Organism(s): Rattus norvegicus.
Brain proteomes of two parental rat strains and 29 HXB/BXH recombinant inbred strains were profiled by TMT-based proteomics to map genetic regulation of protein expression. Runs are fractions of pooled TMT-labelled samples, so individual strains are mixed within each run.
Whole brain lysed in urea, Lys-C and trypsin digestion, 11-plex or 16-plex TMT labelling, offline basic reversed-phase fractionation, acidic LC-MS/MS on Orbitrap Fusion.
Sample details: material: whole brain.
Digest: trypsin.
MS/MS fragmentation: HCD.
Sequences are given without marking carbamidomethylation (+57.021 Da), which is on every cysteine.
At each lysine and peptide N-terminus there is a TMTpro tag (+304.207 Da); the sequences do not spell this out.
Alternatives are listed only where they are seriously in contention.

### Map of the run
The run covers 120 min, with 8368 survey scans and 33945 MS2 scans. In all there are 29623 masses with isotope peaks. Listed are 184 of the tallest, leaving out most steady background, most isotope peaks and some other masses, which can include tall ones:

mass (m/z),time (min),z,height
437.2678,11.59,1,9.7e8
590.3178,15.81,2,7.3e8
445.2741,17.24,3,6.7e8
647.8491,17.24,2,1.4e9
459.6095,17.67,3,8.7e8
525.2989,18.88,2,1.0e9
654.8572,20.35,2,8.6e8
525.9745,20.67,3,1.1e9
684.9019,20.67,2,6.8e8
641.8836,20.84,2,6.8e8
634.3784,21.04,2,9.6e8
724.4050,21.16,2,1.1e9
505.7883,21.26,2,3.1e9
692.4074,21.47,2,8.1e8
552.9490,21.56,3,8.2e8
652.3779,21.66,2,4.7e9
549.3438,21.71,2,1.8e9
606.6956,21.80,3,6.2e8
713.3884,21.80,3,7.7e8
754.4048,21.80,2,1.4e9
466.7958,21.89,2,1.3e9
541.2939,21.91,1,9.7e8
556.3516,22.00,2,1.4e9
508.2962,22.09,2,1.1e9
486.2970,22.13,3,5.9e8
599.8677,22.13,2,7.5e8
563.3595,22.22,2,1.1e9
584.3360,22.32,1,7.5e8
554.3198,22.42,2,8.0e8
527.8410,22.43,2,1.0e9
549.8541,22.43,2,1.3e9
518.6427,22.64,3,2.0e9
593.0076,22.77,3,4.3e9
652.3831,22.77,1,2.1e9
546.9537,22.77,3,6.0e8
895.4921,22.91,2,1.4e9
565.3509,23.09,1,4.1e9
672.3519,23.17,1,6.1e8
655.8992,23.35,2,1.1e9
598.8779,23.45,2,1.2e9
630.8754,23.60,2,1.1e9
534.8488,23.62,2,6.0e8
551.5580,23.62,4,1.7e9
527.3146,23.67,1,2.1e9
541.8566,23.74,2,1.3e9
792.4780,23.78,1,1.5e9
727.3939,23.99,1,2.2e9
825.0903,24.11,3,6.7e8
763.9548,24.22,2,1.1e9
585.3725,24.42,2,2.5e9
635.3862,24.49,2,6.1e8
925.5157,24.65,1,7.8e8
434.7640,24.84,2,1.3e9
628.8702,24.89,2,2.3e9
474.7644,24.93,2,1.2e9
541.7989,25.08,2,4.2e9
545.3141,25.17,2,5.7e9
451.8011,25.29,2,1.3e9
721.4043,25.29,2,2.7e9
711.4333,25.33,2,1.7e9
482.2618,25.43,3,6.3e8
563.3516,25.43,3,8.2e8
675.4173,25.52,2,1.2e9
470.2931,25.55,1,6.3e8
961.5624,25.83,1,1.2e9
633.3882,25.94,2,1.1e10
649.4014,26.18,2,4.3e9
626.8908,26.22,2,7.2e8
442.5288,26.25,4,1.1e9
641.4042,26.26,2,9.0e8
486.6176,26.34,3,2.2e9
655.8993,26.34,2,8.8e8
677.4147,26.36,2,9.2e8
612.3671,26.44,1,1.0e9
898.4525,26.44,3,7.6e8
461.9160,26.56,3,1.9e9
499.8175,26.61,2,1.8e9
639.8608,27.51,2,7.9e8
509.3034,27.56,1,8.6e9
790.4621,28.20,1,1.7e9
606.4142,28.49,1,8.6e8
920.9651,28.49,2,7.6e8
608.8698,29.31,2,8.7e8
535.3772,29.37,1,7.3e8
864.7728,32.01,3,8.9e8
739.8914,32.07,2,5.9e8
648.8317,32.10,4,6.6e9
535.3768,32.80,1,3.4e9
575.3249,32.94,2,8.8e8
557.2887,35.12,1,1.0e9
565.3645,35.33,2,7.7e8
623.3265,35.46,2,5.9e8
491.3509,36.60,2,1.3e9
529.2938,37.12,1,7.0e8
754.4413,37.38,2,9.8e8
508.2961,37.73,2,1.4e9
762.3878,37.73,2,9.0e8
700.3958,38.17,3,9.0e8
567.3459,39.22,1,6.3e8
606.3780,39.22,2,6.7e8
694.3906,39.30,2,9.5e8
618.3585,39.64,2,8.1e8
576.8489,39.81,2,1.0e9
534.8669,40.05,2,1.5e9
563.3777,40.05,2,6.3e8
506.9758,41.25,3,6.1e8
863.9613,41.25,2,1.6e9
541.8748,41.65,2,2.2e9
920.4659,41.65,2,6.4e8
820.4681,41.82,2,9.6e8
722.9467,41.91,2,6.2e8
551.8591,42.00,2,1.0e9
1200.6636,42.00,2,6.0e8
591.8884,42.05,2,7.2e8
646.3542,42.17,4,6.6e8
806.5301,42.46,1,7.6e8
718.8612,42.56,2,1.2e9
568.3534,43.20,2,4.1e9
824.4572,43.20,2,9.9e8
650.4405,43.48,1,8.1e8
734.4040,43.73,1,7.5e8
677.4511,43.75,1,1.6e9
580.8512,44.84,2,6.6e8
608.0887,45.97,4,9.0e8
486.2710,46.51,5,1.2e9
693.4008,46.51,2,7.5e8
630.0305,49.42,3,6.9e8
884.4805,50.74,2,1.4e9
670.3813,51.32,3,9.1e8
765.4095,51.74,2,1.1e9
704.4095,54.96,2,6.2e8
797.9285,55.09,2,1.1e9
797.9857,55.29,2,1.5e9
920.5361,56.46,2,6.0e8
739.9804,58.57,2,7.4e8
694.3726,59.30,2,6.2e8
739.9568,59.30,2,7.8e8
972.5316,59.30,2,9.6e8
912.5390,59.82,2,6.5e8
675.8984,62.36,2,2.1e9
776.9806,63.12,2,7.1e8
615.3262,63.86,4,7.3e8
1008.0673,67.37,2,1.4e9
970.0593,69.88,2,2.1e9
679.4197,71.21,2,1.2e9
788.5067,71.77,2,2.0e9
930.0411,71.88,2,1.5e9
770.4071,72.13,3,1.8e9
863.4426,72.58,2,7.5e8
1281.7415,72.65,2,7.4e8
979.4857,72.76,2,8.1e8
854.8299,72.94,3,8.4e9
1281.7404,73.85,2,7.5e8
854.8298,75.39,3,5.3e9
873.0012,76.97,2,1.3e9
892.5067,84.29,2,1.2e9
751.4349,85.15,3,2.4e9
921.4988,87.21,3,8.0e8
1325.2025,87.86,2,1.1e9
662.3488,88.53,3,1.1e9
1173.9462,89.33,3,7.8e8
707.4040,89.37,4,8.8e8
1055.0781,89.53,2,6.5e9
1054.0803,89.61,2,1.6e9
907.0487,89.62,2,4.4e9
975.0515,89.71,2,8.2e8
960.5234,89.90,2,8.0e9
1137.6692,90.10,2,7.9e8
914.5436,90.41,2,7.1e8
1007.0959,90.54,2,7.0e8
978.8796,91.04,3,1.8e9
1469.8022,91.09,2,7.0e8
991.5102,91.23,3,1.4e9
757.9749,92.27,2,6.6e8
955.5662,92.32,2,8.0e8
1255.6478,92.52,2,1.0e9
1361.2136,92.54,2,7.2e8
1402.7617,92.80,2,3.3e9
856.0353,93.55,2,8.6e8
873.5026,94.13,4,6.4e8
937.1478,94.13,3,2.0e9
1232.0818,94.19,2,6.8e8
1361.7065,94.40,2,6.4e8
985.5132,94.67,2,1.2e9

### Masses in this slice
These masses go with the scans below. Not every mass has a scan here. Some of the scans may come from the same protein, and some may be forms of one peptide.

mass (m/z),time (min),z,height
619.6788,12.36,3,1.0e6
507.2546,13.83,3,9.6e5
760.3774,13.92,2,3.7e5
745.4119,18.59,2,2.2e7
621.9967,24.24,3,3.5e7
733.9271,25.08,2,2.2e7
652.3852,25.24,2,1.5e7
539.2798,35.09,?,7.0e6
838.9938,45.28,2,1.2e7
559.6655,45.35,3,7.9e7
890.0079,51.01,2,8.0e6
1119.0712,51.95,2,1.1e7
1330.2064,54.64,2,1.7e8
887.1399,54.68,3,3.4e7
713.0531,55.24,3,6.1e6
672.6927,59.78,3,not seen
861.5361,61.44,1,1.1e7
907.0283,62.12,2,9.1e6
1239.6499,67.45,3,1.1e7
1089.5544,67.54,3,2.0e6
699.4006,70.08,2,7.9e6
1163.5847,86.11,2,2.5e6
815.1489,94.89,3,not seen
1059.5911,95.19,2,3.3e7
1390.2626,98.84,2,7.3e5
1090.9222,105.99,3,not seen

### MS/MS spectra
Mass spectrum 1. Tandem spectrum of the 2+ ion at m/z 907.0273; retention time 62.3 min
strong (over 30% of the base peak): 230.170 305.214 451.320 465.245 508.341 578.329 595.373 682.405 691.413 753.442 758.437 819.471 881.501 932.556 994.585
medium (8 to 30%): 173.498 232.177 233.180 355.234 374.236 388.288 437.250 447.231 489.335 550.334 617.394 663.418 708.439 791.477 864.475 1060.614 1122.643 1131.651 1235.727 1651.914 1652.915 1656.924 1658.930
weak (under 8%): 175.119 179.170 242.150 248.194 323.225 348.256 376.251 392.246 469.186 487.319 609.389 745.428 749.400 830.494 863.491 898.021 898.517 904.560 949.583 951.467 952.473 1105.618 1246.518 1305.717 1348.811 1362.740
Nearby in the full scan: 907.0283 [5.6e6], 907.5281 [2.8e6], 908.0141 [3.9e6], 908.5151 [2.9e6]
Explained peaks: 819.47 (b4), 465.25 (b1), 691.41 (b3), 578.33 (b2), 682.41 (y4), 305.21 (whole tag), 881.50 (y6), 932.56 (b5), 451.32 (y1), 753.44 (y5), 508.34 (y2), 994.59 (y7), 595.37 (y3), 1060.61 (b6), 550.33 (a2), 663.42 (a3), 864.48 (y6-NH3), 1131.65 (b7), 1122.64 (y8), 437.25 (a1), 791.48 (a4), 1235.73 (y9), 355.23 (internal LLQ), 904.56 (a5), 242.15 (internal LQ), 863.49 (y6-H2O), 1105.62 (y8-NH3), 1348.81 (y10), 898.52 (prec-NH3++), 1362.74 (b10), 898.02 (prec-H2O++), 1305.72 (b9)
Proposed peptide: CLLQIQASSGK (confidence 0.99)

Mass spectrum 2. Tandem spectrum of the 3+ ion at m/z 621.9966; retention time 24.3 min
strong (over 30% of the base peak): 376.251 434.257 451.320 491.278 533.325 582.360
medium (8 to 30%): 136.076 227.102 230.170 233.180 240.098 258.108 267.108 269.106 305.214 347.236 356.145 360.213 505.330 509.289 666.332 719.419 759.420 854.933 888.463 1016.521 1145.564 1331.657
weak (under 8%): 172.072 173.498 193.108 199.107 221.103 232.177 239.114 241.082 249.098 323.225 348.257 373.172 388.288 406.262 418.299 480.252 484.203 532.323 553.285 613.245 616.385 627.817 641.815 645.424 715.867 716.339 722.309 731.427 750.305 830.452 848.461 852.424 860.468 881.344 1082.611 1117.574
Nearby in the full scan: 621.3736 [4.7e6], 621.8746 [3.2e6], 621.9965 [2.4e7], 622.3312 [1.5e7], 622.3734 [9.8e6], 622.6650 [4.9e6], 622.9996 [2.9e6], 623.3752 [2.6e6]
Explained peaks: 533.33 (b2), 451.32 (y1), 434.26 (b1), 582.36 (y2), 360.21 (y3++), 305.21 (whole tag), 759.42 (b4), 719.42 (y3), 888.46 (b5), 356.15 (internal PEE), 1145.56 (b7), 666.33 (y8++), 505.33 (a2), 227.10 (internal PE), 1016.52 (b6), 240.10 (internal EQ-H2O), 258.11 (internal EQ), 1331.66 (y8), 269.11 (internal HM), 267.11 (internal EH), 484.20 (internal PEEQ), 641.82 (b8++), 750.31 (internal PEEQEH), 249.10 (internal EH-H2O), 406.26 (a1), 613.25 (internal PEEQE), 848.46 (y4), 199.11 (internal PE-CO), 553.29 (y6++), 731.43 (a4), 480.25 (y5-NH3++), 860.47 (a5), 239.11 (internal EH-CO), 1117.57 (a7), 830.45 (y4-H2O), 715.87 (y9++)
Proposed peptide: EVPEEQEHMK (confidence 0.99)

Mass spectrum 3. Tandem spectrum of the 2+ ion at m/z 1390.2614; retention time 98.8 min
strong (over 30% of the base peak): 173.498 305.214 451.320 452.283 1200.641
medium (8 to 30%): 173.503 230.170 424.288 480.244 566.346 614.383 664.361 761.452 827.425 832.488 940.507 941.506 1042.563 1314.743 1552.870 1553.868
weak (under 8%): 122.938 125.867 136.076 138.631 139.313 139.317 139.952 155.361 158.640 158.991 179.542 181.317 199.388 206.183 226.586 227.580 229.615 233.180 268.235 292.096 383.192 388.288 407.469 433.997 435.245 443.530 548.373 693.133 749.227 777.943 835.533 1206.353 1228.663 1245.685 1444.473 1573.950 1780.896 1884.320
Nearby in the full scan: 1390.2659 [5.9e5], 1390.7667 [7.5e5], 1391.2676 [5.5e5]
Explained peaks: 452.28 (b1), 451.32 (y1), 305.21 (whole tag), 424.29 (a1), 664.36 (b3), 832.49 (y4), 827.43 (b4), 940.51 (b5), 614.38 (y2), 761.45 (y3), 1553.87 (y11 isotope), 480.24 (internal PPIGD), 1552.87 (y11), 1228.66 (y8-NH3), 383.19 (internal PIGD), 136.08 (Imm-Y), 1245.69 (y8)
Proposed peptide: FPDYLTVSPPIGDLQAFYK (confidence 0.99)

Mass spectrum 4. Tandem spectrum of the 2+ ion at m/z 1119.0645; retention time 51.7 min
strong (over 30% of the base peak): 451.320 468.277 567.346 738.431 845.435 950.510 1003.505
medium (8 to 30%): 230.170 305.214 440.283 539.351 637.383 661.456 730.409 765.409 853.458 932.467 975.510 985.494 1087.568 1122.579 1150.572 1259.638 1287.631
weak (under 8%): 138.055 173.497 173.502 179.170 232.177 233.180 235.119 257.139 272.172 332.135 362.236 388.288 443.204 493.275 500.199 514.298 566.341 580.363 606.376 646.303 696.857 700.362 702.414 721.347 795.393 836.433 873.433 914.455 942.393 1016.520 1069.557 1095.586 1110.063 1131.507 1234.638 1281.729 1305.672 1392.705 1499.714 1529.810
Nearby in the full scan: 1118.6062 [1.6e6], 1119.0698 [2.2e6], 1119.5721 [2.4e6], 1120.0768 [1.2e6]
Explained peaks: 950.51 (y6), 468.28 (b1), 567.35 (b2), 845.44 (b4), 451.32 (y1), 738.43 (y4), 1003.51 (b6), 1150.57 (b7), 305.21 (whole tag), 932.47 (b5), 440.28 (a1), 1287.63 (b8), 637.38 (y3), 730.41 (b3), 1259.64 (a8), 1122.58 (a7), 1087.57 (y7), 539.35 (a2), 853.46 (y5), 985.49 (b6-H2O), 975.51 (a6), 1392.71 (y10), 580.36 (y2), 1069.56 (y7-H2O), 1234.64 (y8), 1499.71 (b10), 702.41 (a3), 500.20 (internal PDTGE), 914.46 (b5-H2O), 836.43 (y5-NH3), 1305.67 (y9), 696.86 (y10++), 235.12 (internal HP), 1110.06 (prec-H2O++), 443.20 (internal SAFH)
Proposed peptide: YVYDSAFHPDTGEK (confidence 0.90)

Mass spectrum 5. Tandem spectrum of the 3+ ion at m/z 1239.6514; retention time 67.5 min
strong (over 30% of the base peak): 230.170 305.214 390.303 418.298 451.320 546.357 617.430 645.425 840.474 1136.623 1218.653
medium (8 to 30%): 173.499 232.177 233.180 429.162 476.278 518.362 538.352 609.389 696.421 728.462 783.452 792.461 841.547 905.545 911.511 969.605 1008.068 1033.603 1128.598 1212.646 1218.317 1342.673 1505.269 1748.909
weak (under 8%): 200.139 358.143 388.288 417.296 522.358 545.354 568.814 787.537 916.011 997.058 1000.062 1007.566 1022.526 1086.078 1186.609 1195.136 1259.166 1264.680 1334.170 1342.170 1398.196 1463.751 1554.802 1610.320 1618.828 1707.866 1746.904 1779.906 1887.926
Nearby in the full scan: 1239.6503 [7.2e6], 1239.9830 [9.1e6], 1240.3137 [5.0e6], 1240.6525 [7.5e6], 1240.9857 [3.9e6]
Explained peaks: 418.30 (b1), 546.36 (b2), 645.43 (b3), 451.32 (y1), 305.21 (whole tag), 390.30 (a1), 1136.62 (y9), 617.43 (a3), 840.47 (y6), 538.35 (y2), 728.46 (b4-CH4SO), 969.61 (b6-CH4SO), 792.46 (b4), 1218.32 (prec-CH4SO+++), 609.39 (y3), 1033.60 (b6), 911.51 (y7), 1342.67 (y23++), 696.42 (y4), 905.55 (b5), 1128.60 (y19++), 518.36 (a2), 783.45 (y5), 841.55 (b5-CH4SO), 429.16 (internal PSED), 1398.20 (y24-NH3++), 568.81 (y9++), 1334.17 (y23-NH3++), 1264.68 (y10), 1022.53 (y17++), 1887.93 (y16)
Proposed peptide: LQVM[Oxidation]IQPSEDIVRPENGPEQPQAGSSASK (confidence 0.99)

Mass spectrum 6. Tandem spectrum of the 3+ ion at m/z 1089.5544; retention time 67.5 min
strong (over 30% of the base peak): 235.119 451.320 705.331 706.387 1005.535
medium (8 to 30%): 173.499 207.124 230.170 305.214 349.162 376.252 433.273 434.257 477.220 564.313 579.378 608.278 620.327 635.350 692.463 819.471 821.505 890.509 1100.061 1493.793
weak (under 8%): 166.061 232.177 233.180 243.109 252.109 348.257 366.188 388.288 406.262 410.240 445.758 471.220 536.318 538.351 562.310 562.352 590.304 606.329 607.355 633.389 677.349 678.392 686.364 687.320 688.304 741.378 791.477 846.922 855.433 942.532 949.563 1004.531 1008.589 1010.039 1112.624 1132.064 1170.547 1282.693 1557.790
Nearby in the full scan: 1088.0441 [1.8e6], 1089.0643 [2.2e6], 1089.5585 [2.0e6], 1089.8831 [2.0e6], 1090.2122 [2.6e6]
Explained peaks: 1005.54 (b8), 451.32 (y1), 706.39 (b5), 705.33 (internal PHNQLD), 235.12 (internal PH), 635.35 (b4), 819.47 (b6), 376.25 (b1), 564.31 (b3), 579.38 (y2), 305.21 (whole tag), 692.46 (y3), 1493.79 (y10-CH4SO), 349.16 (internal PHN), 890.51 (b7), 433.27 (b2), 477.22 (internal PHNQ), 207.12 (internal PH-CO), 620.33 (b10++), 821.51 (y4), 243.11 (internal NQ), 855.43 (b14++), 677.35 (b11++), 348.26 (a1), 949.56 (y5), 741.38 (b12++), 590.30 (internal PHNQL), 562.35 (y2-NH3), 1557.79 (y10), 252.11 (internal HN), 536.32 (a3), 1112.62 (y6), 1282.69 (y8-CH4SO), 471.22 (internal NQLD), 846.92 (b14-NH3++), 607.36 (a4), 791.48 (a6), 678.39 (a5)
Proposed peptide: AGMAAIADPHNQLDPNSM[Oxidation]YQELQK (confidence 0.99)

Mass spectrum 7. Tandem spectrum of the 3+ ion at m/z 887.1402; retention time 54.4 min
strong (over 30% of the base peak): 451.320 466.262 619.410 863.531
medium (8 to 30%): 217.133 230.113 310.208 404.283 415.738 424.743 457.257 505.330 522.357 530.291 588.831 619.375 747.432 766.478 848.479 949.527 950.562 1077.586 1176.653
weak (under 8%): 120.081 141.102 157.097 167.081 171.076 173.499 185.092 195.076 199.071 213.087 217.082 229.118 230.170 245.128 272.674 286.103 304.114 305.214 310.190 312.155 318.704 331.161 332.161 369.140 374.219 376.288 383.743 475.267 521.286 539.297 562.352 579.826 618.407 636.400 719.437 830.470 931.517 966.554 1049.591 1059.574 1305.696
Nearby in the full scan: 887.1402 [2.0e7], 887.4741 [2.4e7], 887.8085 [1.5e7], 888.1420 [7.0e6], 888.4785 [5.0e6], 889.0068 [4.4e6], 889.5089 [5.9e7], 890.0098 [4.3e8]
Explained peaks: 619.41 (y3), 451.32 (y1), 863.53 (y5), 747.43 (b5), 310.21 (y3++), 1077.59 (b8), 404.28 (b1), 848.48 (b6), 217.13 (internal PF-CO), 522.36 (y2), 949.53 (b7), 766.48 (y4), 1176.65 (b9), 950.56 (y6), 505.33 (b2), 619.38 (b4), 230.11 (internal QT), 562.35 (b3), 245.13 (internal PF), 931.52 (b7-H2O), 185.09 (internal SP), 1305.70 (b10), 305.21 (whole tag), 120.08 (Imm-F), 229.12 (internal VE), 1059.57 (b8-H2O), 199.07 (internal SE-H2O), 217.08 (internal SE), 157.10 (internal SP-CO), 376.29 (a1), 383.74 (y4++), 719.44 (a5), 286.10 (internal SSE-H2O), 167.08 (internal SP-H2O), 830.47 (b6-H2O), 304.11 (internal SSE), 332.16 (internal SPF), 1049.59 (a8), 331.16 (internal QTT)
Proposed peptide: VTGGQTTQVETSSESPFPAK (confidence 0.99)

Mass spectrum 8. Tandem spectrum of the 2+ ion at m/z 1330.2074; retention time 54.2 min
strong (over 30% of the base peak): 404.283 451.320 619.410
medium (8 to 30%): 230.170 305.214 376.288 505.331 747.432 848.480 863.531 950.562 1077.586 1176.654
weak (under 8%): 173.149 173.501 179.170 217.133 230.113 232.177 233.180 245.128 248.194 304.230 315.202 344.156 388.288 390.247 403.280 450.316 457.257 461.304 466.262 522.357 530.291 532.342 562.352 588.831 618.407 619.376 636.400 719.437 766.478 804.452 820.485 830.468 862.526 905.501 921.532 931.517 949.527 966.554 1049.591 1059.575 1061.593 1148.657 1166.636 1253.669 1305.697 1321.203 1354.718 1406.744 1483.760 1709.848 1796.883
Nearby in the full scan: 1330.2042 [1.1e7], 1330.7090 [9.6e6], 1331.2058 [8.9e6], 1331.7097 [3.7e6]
Same neutral mass as scan 7, in a different charge state and at about the same time. Shared peaks include scan 7's b9, b10, y1, y2, y3, y4, y5 and y6.
Explained peaks: 619.41 (y3), 451.32 (y1), 404.28 (b1), 863.53 (y5), 747.43 (b5), 305.21 (whole tag), 376.29 (a1), 1077.59 (b8), 950.56 (y6), 505.33 (b2), 848.48 (b6), 1176.65 (b9), 949.53 (b7), 1305.70 (b10), 766.48 (y4), 562.35 (b3), 619.38 (b4), 522.36 (y2), 1059.58 (b8-H2O), 719.44 (a5), 1253.67 (y9), 1166.64 (y8), 931.52 (b7-H2O), 1049.59 (a8), 245.13 (internal PF), 1483.76 (y11), 820.49 (a6), 217.13 (internal PF-CO), 344.16 (internal TGGQ), 1406.74 (b11), 1354.72 (y10), 921.53 (a7), 1148.66 (a9), 830.47 (b6-H2O), 230.11 (internal QT), 1321.20 (prec-H2O++), 1709.85 (b14), 1796.88 (b15), 1061.59 (y7-H2O)
Proposed peptide: VTGGQTTQVETSSESPFPAK (confidence 0.99)

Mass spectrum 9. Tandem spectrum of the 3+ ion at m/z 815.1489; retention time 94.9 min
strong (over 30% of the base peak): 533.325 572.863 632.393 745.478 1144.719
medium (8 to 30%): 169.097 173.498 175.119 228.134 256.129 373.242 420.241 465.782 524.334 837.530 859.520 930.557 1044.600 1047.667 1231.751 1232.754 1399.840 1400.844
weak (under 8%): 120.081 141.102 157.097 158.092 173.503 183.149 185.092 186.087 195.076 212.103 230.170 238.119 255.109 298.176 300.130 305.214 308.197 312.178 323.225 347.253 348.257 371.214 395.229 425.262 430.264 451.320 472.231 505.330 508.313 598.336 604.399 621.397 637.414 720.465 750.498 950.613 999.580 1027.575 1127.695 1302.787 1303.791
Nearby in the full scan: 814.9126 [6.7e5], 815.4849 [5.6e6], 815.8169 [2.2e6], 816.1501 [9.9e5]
Explained peaks: 632.39 (b3), 745.48 (b4), 1144.72 (y10), 533.33 (b2), 572.86 (y10++), 1047.67 (y9), 420.24 (b1), 1044.60 (b7), 1232.75 (y11 isotope), 859.52 (b5), 1231.75 (y11), 228.13 (internal IN), 930.56 (b6), 837.53 (y7), 256.13 (internal PAS), 1400.84 (y13 isotope), 175.12 (y1), 1399.84 (y13), 169.10 (internal PA), 524.33 (y4), 186.09 (internal NA), 950.61 (y8), 238.12 (internal PAS-H2O), 425.26 (y3), 604.40 (a3), 141.10 (internal PA-CO), 305.21 (whole tag), 637.41 (y5), 750.50 (y6), 157.10 (internal SP-CO), 300.13 (internal NAN), 158.09 (y1-NH3), 395.23 (internal SPPL), 308.20 (internal PPL), 312.18 (y2), 621.40 (internal PPLSLL), 1303.79 (y12 isotope), 298.18 (internal PLS), 1302.79 (y12), 212.10 (internal NP), 1127.70 (y10-NH3), 505.33 (a2), 1027.58 (b7-NH3), 508.31 (internal PPLSL), 185.09 (internal SP)
Proposed peptide: DIVINANPASPPLSLLVLHR (confidence 0.99)

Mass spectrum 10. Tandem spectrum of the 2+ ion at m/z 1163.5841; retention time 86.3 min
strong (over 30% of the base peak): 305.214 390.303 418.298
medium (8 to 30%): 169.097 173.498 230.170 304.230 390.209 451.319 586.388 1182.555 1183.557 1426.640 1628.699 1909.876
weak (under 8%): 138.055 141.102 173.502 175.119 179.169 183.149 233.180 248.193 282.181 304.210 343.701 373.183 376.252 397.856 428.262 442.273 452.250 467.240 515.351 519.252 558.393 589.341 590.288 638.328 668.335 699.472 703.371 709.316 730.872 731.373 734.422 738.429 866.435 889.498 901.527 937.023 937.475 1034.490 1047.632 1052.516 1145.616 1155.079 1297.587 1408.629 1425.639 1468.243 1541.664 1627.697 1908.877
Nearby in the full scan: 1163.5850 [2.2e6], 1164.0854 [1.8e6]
Explained peaks: 418.30 (b1), 305.21 (whole tag), 390.30 (a1), 1183.56 (y10 isotope), 586.39 (b3), 1182.56 (y10), 390.21 (y3), 169.10 (internal PA), 1425.64 (y12), 590.29 (y5), 703.37 (y6), 699.47 (b4), 175.12 (y1), 1297.59 (y11), 866.44 (y7), 1155.08 (prec-NH3++), 141.10 (internal PA-CO), 282.18 (internal PAI), 1908.88 (y17), 519.25 (y4), 1034.49 (y9-NH3), 515.35 (b2), 937.48 (y8), 1627.70 (y14), 558.39 (a3), 901.53 (b6), 373.18 (y3-NH3)
Proposed peptide: LPAISDQDMNAYLAEQSR (confidence 0.99)

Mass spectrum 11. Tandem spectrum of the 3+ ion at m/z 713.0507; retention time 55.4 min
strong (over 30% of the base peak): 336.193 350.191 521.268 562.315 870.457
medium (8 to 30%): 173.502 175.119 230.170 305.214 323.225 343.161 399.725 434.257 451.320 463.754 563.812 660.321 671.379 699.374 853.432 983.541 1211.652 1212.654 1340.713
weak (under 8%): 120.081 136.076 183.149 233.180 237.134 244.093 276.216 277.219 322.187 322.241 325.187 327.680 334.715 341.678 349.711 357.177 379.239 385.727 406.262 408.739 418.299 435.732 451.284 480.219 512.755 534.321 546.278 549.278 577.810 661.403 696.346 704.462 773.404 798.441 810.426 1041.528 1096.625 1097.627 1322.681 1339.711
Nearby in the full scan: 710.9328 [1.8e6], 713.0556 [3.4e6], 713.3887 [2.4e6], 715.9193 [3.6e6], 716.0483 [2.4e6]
Explained peaks: 521.27 (b6++), 350.19 (b3++), 562.32 (b2), 870.46 (y7), 399.73 (b4++), 699.37 (b3), 434.26 (b1), 463.75 (b5++), 305.21 (whole tag), 175.12 (y1), 983.54 (y8), 1212.65 (y10 isotope), 343.16 (internal VQD), 853.43 (y7-NH3), 1211.65 (y10), 671.38 (a3), 660.32 (y5), 244.09 (internal QD), 1339.71 (y11), 1097.63 (y9 isotope), 1096.63 (y9), 534.32 (a2), 512.76 (b6-NH3++), 549.28 (internal PINSH), 357.18 (internal QDI), 1041.53 (b6), 577.81 (b7++), 798.44 (b4), 546.28 (y4), 773.40 (y6), 325.19 (internal PIN), 120.08 (Imm-F), 696.35 (internal PINSHF), 480.22 (internal HVQD), 406.26 (a1), 1322.68 (y11-NH3), 322.19 (y2), 341.68 (b3-NH3++), 237.13 (internal HV), 435.73 (y7++)
Proposed peptide: EQHVQDIIPINSHFR (confidence 0.99)

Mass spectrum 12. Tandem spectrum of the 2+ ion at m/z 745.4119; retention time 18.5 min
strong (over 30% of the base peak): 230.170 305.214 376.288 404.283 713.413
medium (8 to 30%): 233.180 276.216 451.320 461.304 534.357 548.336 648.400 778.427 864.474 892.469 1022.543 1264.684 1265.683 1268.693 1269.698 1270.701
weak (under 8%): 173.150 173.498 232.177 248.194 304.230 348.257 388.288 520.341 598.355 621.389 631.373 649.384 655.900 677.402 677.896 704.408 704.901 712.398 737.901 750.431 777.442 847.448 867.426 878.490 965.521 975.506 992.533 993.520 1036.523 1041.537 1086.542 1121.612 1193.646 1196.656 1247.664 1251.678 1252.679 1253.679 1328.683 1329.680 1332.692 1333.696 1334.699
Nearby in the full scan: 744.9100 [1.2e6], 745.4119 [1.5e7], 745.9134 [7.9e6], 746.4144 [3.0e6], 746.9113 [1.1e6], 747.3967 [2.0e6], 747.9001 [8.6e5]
Explained peaks: 713.41 (prec-CH4SO++), 404.28 (b1), 376.29 (a1), 305.21 (whole tag), 451.32 (y1), 1022.54 (y7-CH4SO), 778.43 (b5), 892.47 (b6), 648.40 (y3-CH4SO), 534.36 (y2-CH4SO), 461.30 (b2), 864.47 (a6), 548.34 (b3), 975.51 (b7-CH4SO), 1086.54 (y7), 777.44 (y4-CH4SO), 878.49 (y5-CH4SO), 649.38 (b4), 712.40 (y3), 631.37 (b4-H2O), 750.43 (a5), 598.36 (y2), 520.34 (a3), 965.52 (y6-CH4SO), 621.39 (a4)
Proposed peptide: VGSTENM[Oxidation]K (confidence 0.99)

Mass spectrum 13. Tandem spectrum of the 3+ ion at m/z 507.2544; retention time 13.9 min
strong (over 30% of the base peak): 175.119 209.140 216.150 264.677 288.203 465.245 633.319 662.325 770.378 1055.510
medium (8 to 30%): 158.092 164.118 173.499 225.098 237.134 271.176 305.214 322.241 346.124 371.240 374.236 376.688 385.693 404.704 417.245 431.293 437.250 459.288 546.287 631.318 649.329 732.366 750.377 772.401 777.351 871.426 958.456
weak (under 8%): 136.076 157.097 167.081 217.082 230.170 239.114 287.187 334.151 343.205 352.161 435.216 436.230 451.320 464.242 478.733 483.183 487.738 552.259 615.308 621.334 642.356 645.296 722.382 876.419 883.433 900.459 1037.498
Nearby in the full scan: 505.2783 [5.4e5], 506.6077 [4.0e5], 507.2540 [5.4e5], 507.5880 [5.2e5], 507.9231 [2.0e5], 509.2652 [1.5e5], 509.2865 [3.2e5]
Explained peaks: 465.25 (b1), 633.32 (y5), 175.12 (y1), 288.20 (y2), 1055.51 (y9), 770.38 (y6), 305.21 (whole tag), 385.69 (y6++), 437.25 (a1), 649.33 (b3), 750.38 (b4), 546.29 (y4), 732.37 (b4-H2O), 631.32 (b3-H2O), 158.09 (y1-NH3), 871.43 (y7), 271.18 (y2-NH3), 346.12 (internal SEE), 376.69 (y6-H2O++), 417.25 (y3), 958.46 (y8), 225.10 (internal HS), 217.08 (internal SE), 621.33 (a3), 487.74 (b6++), 722.38 (a4), 435.22 (b5-H2O++), 239.11 (internal TH), 1037.50 (y9-H2O), 615.31 (y5-H2O), 478.73 (b6-H2O++), 483.18 (internal HSEE), 552.26 (b7++)
Proposed peptide: CPSTHSEELR (confidence 0.99)

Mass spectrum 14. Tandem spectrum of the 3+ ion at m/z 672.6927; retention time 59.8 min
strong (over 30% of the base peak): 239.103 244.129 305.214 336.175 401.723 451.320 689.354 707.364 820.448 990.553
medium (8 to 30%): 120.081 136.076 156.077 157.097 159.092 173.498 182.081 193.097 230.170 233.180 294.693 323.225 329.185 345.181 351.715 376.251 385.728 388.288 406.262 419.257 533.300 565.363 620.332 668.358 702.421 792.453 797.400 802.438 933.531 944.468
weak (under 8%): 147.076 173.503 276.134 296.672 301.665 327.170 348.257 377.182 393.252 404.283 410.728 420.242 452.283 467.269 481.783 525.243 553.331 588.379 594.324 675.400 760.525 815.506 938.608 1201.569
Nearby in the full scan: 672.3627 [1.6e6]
Explained peaks: 451.32 (y1), 305.21 (whole tag), 797.40 (b4), 565.36 (y2), 120.08 (Imm-F), 668.36 (b3), 702.42 (y3), 406.26 (b1), 351.72 (y3++), 944.47 (b5), 1201.57 (b7), 553.33 (b2), 815.51 (y4)
Proposed peptide: TFDEFQELHNK (confidence 0.99)

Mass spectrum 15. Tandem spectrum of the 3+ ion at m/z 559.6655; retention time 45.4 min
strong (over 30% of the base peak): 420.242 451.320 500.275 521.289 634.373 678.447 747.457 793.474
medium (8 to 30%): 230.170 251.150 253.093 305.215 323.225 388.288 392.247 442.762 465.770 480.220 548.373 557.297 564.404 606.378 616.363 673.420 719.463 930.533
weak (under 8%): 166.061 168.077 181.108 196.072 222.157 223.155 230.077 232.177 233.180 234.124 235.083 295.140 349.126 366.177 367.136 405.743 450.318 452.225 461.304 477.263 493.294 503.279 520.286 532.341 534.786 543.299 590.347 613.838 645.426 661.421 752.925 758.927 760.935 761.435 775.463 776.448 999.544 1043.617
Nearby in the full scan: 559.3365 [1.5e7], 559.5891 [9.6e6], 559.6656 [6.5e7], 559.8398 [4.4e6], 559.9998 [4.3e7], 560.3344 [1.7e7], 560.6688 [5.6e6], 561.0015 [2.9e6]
Explained peaks: 634.37 (b3), 747.46 (b4), 521.29 (b2), 451.32 (y1), 793.47 (y4), 500.28 (b6++), 420.24 (b1), 678.45 (y3), 253.09 (internal HD), 606.38 (a3), 564.40 (y2), 465.77 (y5++), 305.22 (whole tag), 557.30 (b7++), 616.36 (b3-H2O), 442.76 (b5++), 251.15 (internal LH), 930.53 (y5), 719.46 (a4), 392.25 (a1), 480.22 (internal LHDN), 367.14 (internal HDN), 366.18 (internal LHD), 223.16 (internal LH-CO), 493.29 (a2), 503.28 (b2-H2O), 661.42 (y3-NH3), 776.45 (y4-NH3), 613.84 (b8++), 1043.62 (y6), 999.54 (b6), 775.46 (y4-H2O), 230.08 (internal DN)
Proposed peptide: DTILHDNLK (confidence 0.99)

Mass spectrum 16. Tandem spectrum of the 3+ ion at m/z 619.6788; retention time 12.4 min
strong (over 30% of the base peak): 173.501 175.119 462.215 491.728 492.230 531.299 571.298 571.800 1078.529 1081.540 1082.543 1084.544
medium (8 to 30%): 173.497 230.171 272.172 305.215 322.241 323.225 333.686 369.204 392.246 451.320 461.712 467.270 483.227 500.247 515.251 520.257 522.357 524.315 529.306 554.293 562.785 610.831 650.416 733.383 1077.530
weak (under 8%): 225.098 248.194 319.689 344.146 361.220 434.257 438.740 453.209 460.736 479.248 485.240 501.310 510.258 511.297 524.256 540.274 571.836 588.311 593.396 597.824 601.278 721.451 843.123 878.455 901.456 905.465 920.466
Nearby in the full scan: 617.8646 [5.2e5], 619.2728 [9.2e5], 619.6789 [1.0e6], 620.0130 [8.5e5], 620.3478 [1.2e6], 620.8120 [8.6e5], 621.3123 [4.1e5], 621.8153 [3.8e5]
Explained peaks: 529.31 (b2), 305.22 (whole tag), 451.32 (y1), 333.69 (b3++), 650.42 (y4), 522.36 (y2), 369.20 (b4++), 392.25 (b1), 460.74 (b6-H2O++), 721.45 (y5), 511.30 (b2-H2O), 501.31 (a2), 920.47 (b6-H2O), 593.40 (y3)
Proposed peptide: SHHANSPTAGAAK (confidence 0.90)

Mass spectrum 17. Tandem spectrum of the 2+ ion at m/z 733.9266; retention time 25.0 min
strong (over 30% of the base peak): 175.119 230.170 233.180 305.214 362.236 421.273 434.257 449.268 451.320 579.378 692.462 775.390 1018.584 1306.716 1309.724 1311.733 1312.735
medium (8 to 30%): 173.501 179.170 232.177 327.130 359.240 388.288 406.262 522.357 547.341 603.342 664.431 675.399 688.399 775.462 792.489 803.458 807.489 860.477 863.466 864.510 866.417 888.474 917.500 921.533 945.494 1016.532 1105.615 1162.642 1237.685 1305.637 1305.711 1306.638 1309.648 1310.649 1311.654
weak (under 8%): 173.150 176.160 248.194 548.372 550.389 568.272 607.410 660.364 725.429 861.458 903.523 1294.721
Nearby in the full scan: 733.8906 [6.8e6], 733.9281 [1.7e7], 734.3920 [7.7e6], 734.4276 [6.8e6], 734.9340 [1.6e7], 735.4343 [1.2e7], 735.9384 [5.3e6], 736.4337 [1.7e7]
Explained peaks: 451.32 (y1), 449.27 (b2), 775.39 (b6), 692.46 (y4), 1018.58 (y8), 362.24 (b1), 305.21 (whole tag), 579.38 (y3), 421.27 (a2), 522.36 (y2), 945.49 (b8), 1016.53 (b9), 888.47 (b7), 327.13 (internal PGGD), 1105.62 (y9), 860.48 (a7), 603.34 (b4), 917.50 (a8), 864.51 (y6), 807.49 (y5), 921.53 (y7), 660.36 (b5), 903.52 (y7-H2O)
Proposed peptide: GSPGGDLGAK (confidence 0.99)

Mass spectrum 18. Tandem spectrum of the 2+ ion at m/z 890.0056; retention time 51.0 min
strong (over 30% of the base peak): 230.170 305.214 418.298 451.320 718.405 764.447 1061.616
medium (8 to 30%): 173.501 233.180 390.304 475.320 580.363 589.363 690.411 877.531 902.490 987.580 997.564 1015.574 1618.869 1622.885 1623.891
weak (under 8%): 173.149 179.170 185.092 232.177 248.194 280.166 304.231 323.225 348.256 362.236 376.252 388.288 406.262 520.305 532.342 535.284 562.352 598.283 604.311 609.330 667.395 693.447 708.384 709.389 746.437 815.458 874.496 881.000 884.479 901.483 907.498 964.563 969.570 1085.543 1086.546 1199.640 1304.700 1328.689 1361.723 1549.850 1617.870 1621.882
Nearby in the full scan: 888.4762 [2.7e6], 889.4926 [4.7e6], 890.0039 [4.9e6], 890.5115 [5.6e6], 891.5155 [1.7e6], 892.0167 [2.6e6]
Explained peaks: 764.45 (y4), 718.41 (b5), 418.30 (b1), 451.32 (y1), 305.21 (whole tag), 1061.62 (y7), 1015.57 (b8), 390.30 (a1), 902.49 (b7), 580.36 (y2), 690.41 (a5), 987.58 (a8), 589.36 (b4), 475.32 (b2), 997.56 (b8-H2O), 877.53 (y5), 884.48 (b7-H2O), 1361.72 (y11), 532.34 (b3), 667.40 (y3), 746.44 (y4-H2O), 964.56 (y6), 874.50 (a7), 185.09 (internal PS), 815.46 (b6), 881.00 (prec-H2O++), 1304.70 (y10), 562.35 (y2-H2O)
Proposed peptide: IGGGEPSLPSEK (confidence 0.90)

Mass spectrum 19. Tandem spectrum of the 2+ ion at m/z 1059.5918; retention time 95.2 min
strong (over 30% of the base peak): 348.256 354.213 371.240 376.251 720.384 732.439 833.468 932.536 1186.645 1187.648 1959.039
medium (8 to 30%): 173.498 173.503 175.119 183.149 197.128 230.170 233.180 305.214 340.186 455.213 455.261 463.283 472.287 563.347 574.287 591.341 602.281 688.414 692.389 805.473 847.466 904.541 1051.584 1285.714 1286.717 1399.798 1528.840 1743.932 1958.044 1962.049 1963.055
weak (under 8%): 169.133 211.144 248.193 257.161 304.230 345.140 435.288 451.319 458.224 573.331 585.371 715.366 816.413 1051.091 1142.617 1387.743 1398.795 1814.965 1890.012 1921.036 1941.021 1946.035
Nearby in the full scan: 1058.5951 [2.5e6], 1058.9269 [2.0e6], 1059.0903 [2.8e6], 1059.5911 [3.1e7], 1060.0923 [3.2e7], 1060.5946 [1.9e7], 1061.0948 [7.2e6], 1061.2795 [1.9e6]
Explained peaks: 732.44 (y6), 833.47 (b5), 720.38 (b4), 376.25 (b1), 1186.65 (y10), 932.54 (b6), 348.26 (a1), 371.24 (y3), 354.21 (y3-NH3), 305.21 (whole tag), 591.34 (b3), 175.12 (y1), 455.21 (internal PIED), 463.28 (b2), 847.47 (y7), 1286.72 (y11 isotope), 472.29 (y4), 1285.71 (y11), 692.39 (a4), 340.19 (internal PIE), 455.26 (y4-NH3), 805.47 (a5), 183.15 (internal PI-CO), 602.28 (internal PIEDF), 904.54 (a6), 197.13 (internal VP), 563.35 (a3), 169.13 (internal VP-CO), 573.33 (b3-H2O), 585.37 (y5), 211.14 (internal PI), 458.22 (internal SQEL), 345.14 (internal SQE), 1398.80 (y12), 715.37 (internal PIEDFI), 435.29 (a2), 257.16 (y2-NH3)
Proposed peptide: ASQELVPIEDFITPVR (confidence 0.99)

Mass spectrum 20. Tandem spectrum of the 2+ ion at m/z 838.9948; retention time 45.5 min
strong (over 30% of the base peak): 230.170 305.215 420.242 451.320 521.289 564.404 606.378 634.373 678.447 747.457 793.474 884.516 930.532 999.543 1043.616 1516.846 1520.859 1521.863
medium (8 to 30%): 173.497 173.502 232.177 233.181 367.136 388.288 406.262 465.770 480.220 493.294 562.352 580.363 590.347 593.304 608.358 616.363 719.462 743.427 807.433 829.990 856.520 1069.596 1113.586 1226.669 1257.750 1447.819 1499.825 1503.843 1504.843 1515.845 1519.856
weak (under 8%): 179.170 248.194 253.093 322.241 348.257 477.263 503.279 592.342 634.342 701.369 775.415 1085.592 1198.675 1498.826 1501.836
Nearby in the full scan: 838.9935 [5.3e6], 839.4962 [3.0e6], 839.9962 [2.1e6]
The same neutral mass as scan 15, in a different charge state and at about the same time. Recurring here: scan 15's b6, y1, y2, y3, y4, y5, y5++ and y6.
Explained peaks: 634.37 (b3), 747.46 (b4), 451.32 (y1), 420.24 (b1), 521.29 (b2), 678.45 (y3), 793.47 (y4), 930.53 (y5), 999.54 (b6), 305.22 (whole tag), 884.52 (b5), 1043.62 (y6), 606.38 (a3), 564.40 (y2), 1113.59 (b7), 1226.67 (b8), 1257.75 (y8), 719.46 (a4), 616.36 (b3-H2O), 829.99 (prec-H2O++), 480.22 (internal LHDN), 856.52 (a5), 493.29 (a2), 465.77 (y5++), 367.14 (internal HDN), 253.09 (internal HD), 503.28 (b2-H2O), 1085.59 (a7), 1198.68 (a8)
Proposed peptide: DTILHDNLK (confidence 0.99)

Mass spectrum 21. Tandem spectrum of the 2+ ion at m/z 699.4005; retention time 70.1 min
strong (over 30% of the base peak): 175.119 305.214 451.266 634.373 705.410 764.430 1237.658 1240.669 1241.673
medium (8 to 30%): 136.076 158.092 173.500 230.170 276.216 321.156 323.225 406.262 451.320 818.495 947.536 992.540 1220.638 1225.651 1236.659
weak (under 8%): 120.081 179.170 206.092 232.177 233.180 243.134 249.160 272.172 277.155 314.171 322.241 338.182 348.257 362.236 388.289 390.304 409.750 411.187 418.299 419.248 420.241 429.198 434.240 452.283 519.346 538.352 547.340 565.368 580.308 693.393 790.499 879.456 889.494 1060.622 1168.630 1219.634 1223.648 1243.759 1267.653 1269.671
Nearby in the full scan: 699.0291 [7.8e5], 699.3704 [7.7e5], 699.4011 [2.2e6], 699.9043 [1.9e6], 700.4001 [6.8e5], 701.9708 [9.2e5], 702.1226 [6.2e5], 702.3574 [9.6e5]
Explained peaks: 764.43 (y6), 175.12 (y1), 705.41 (b4), 451.27 (y3), 305.21 (whole tag), 634.37 (b3), 947.54 (b6), 136.08 (Imm-Y), 321.16 (y2-NH3), 406.26 (b1), 158.09 (y1-NH3), 818.50 (b5), 992.54 (y8), 1060.62 (b7), 249.16 (internal LY-CO), 434.24 (y3-NH3), 879.46 (y7), 580.31 (y4), 314.17 (internal AIE), 338.18 (y2), 693.39 (y5), 277.16 (internal LY), 790.50 (a5), 243.13 (internal IE), 429.20 (internal DAIE), 519.35 (b2)
Proposed peptide: TLDAIELYR (confidence 0.99)

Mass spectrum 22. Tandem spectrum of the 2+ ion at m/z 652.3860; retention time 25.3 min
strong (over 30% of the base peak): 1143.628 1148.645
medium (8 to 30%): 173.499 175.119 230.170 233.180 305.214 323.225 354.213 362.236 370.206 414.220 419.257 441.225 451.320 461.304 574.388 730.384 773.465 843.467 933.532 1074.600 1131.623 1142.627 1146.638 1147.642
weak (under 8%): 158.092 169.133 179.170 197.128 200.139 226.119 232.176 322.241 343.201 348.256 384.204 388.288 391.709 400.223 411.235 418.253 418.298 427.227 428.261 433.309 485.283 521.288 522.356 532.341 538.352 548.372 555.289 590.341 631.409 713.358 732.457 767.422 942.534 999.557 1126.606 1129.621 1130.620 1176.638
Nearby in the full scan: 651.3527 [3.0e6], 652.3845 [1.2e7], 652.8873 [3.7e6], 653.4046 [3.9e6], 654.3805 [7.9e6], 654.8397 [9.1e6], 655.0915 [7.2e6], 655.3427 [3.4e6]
Explained peaks: 175.12 (y1), 354.21 (y3-NH3), 305.21 (whole tag), 461.30 (b2), 362.24 (b1), 933.53 (b8), 843.47 (y9), 730.38 (y8), 574.39 (b3), 433.31 (a2), 411.24 (y4-NH3), 631.41 (b4), 428.26 (y4), 485.28 (y5), 732.46 (b5), 158.09 (y1-NH3), 555.29 (y6-NH3), 713.36 (y8-NH3), 942.53 (y10)
Proposed peptide: GVIGTSGGPVR (confidence 0.99)

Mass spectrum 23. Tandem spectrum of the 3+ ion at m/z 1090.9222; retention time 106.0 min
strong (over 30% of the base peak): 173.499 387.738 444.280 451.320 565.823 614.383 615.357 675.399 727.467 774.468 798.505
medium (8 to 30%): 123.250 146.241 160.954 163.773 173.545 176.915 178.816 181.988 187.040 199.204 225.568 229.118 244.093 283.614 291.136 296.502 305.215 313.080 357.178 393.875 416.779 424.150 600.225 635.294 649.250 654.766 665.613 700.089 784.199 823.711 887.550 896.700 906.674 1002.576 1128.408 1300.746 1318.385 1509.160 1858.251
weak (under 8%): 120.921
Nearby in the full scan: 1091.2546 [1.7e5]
Explained peaks: 774.47 (b5), 675.40 (b4), 614.38 (y2), 451.32 (y1), 727.47 (y3), 798.51 (y4), 887.55 (b6), 1002.58 (b7), 1300.75 (b10), 305.22 (whole tag), 357.18 (internal IDQ)
Proposed peptide: ELGAVIDQVAAALWDQGSTNEALYK (confidence 0.90)

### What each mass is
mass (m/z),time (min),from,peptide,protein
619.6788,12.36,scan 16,SHHANSPTAGAAK,Mapre2
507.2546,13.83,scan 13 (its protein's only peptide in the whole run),CPSTHSEELR,Gclm (rests on one peptide)
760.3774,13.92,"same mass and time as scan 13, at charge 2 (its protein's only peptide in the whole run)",CPSTHSEELR,Gclm (rests on one peptide)
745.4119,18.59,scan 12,VGSTENM[Oxidation]K,Map4
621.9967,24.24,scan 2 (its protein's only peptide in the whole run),EVPEEQEHMK,Agpat5 (rests on one peptide)
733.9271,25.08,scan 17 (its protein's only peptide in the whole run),GSPGGDLGAK,Nmt2 (rests on one peptide)
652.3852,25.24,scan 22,GVIGTSGGPVR,Coch
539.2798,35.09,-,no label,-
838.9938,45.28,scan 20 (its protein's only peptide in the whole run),DTILHDNLK,Gna13 (rests on one peptide)
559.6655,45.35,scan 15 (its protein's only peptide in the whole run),DTILHDNLK,Gna13 (rests on one peptide)
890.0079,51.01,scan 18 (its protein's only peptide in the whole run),IGGGEPSLPSEK,Cntn3 (rests on one peptide)
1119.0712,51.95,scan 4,YVYDSAFHPDTGEK,Sfxn3
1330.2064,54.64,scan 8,VTGGQTTQVETSSESPFPAK,Map2
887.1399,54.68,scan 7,VTGGQTTQVETSSESPFPAK,Map2
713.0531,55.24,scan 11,EQHVQDIIPINSHFR,Ocrl
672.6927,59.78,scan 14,TFDEFQELHNK,Pik3c2a
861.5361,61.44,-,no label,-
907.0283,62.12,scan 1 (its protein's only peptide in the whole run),CLLQIQASSGK,Slc25a20 (rests on one peptide)
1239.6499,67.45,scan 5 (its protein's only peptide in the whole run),LQVM[Oxidation]IQPSEDIVRPENGPEQPQAGSSASK,Slc6a1 (rests on one peptide)
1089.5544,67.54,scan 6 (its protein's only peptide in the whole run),AGMAAIADPHNQLDPNSM[Oxidation]YQELQK,Slc27a1 (rests on one peptide)
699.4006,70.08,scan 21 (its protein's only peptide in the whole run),TLDAIELYR,Wdr35 (rests on one peptide)
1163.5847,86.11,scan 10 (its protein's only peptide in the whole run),LPAISDQDMNAYLAEQSR,Plxna2 (rests on one peptide)
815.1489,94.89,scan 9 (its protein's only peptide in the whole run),DIVINANPASPPLSLLVLHR,Aimp2 (rests on one peptide)
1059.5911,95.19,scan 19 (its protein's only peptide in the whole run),ASQELVPIEDFITPVR,Mrpl40 (rests on one peptide)
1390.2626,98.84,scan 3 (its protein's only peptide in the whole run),FPDYLTVSPPIGDLQAFYK,Rars1 (rests on one peptide)
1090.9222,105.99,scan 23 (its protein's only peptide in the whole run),ELGAVIDQVAAALWDQGSTNEALYK,Atl1 (rests on one peptide)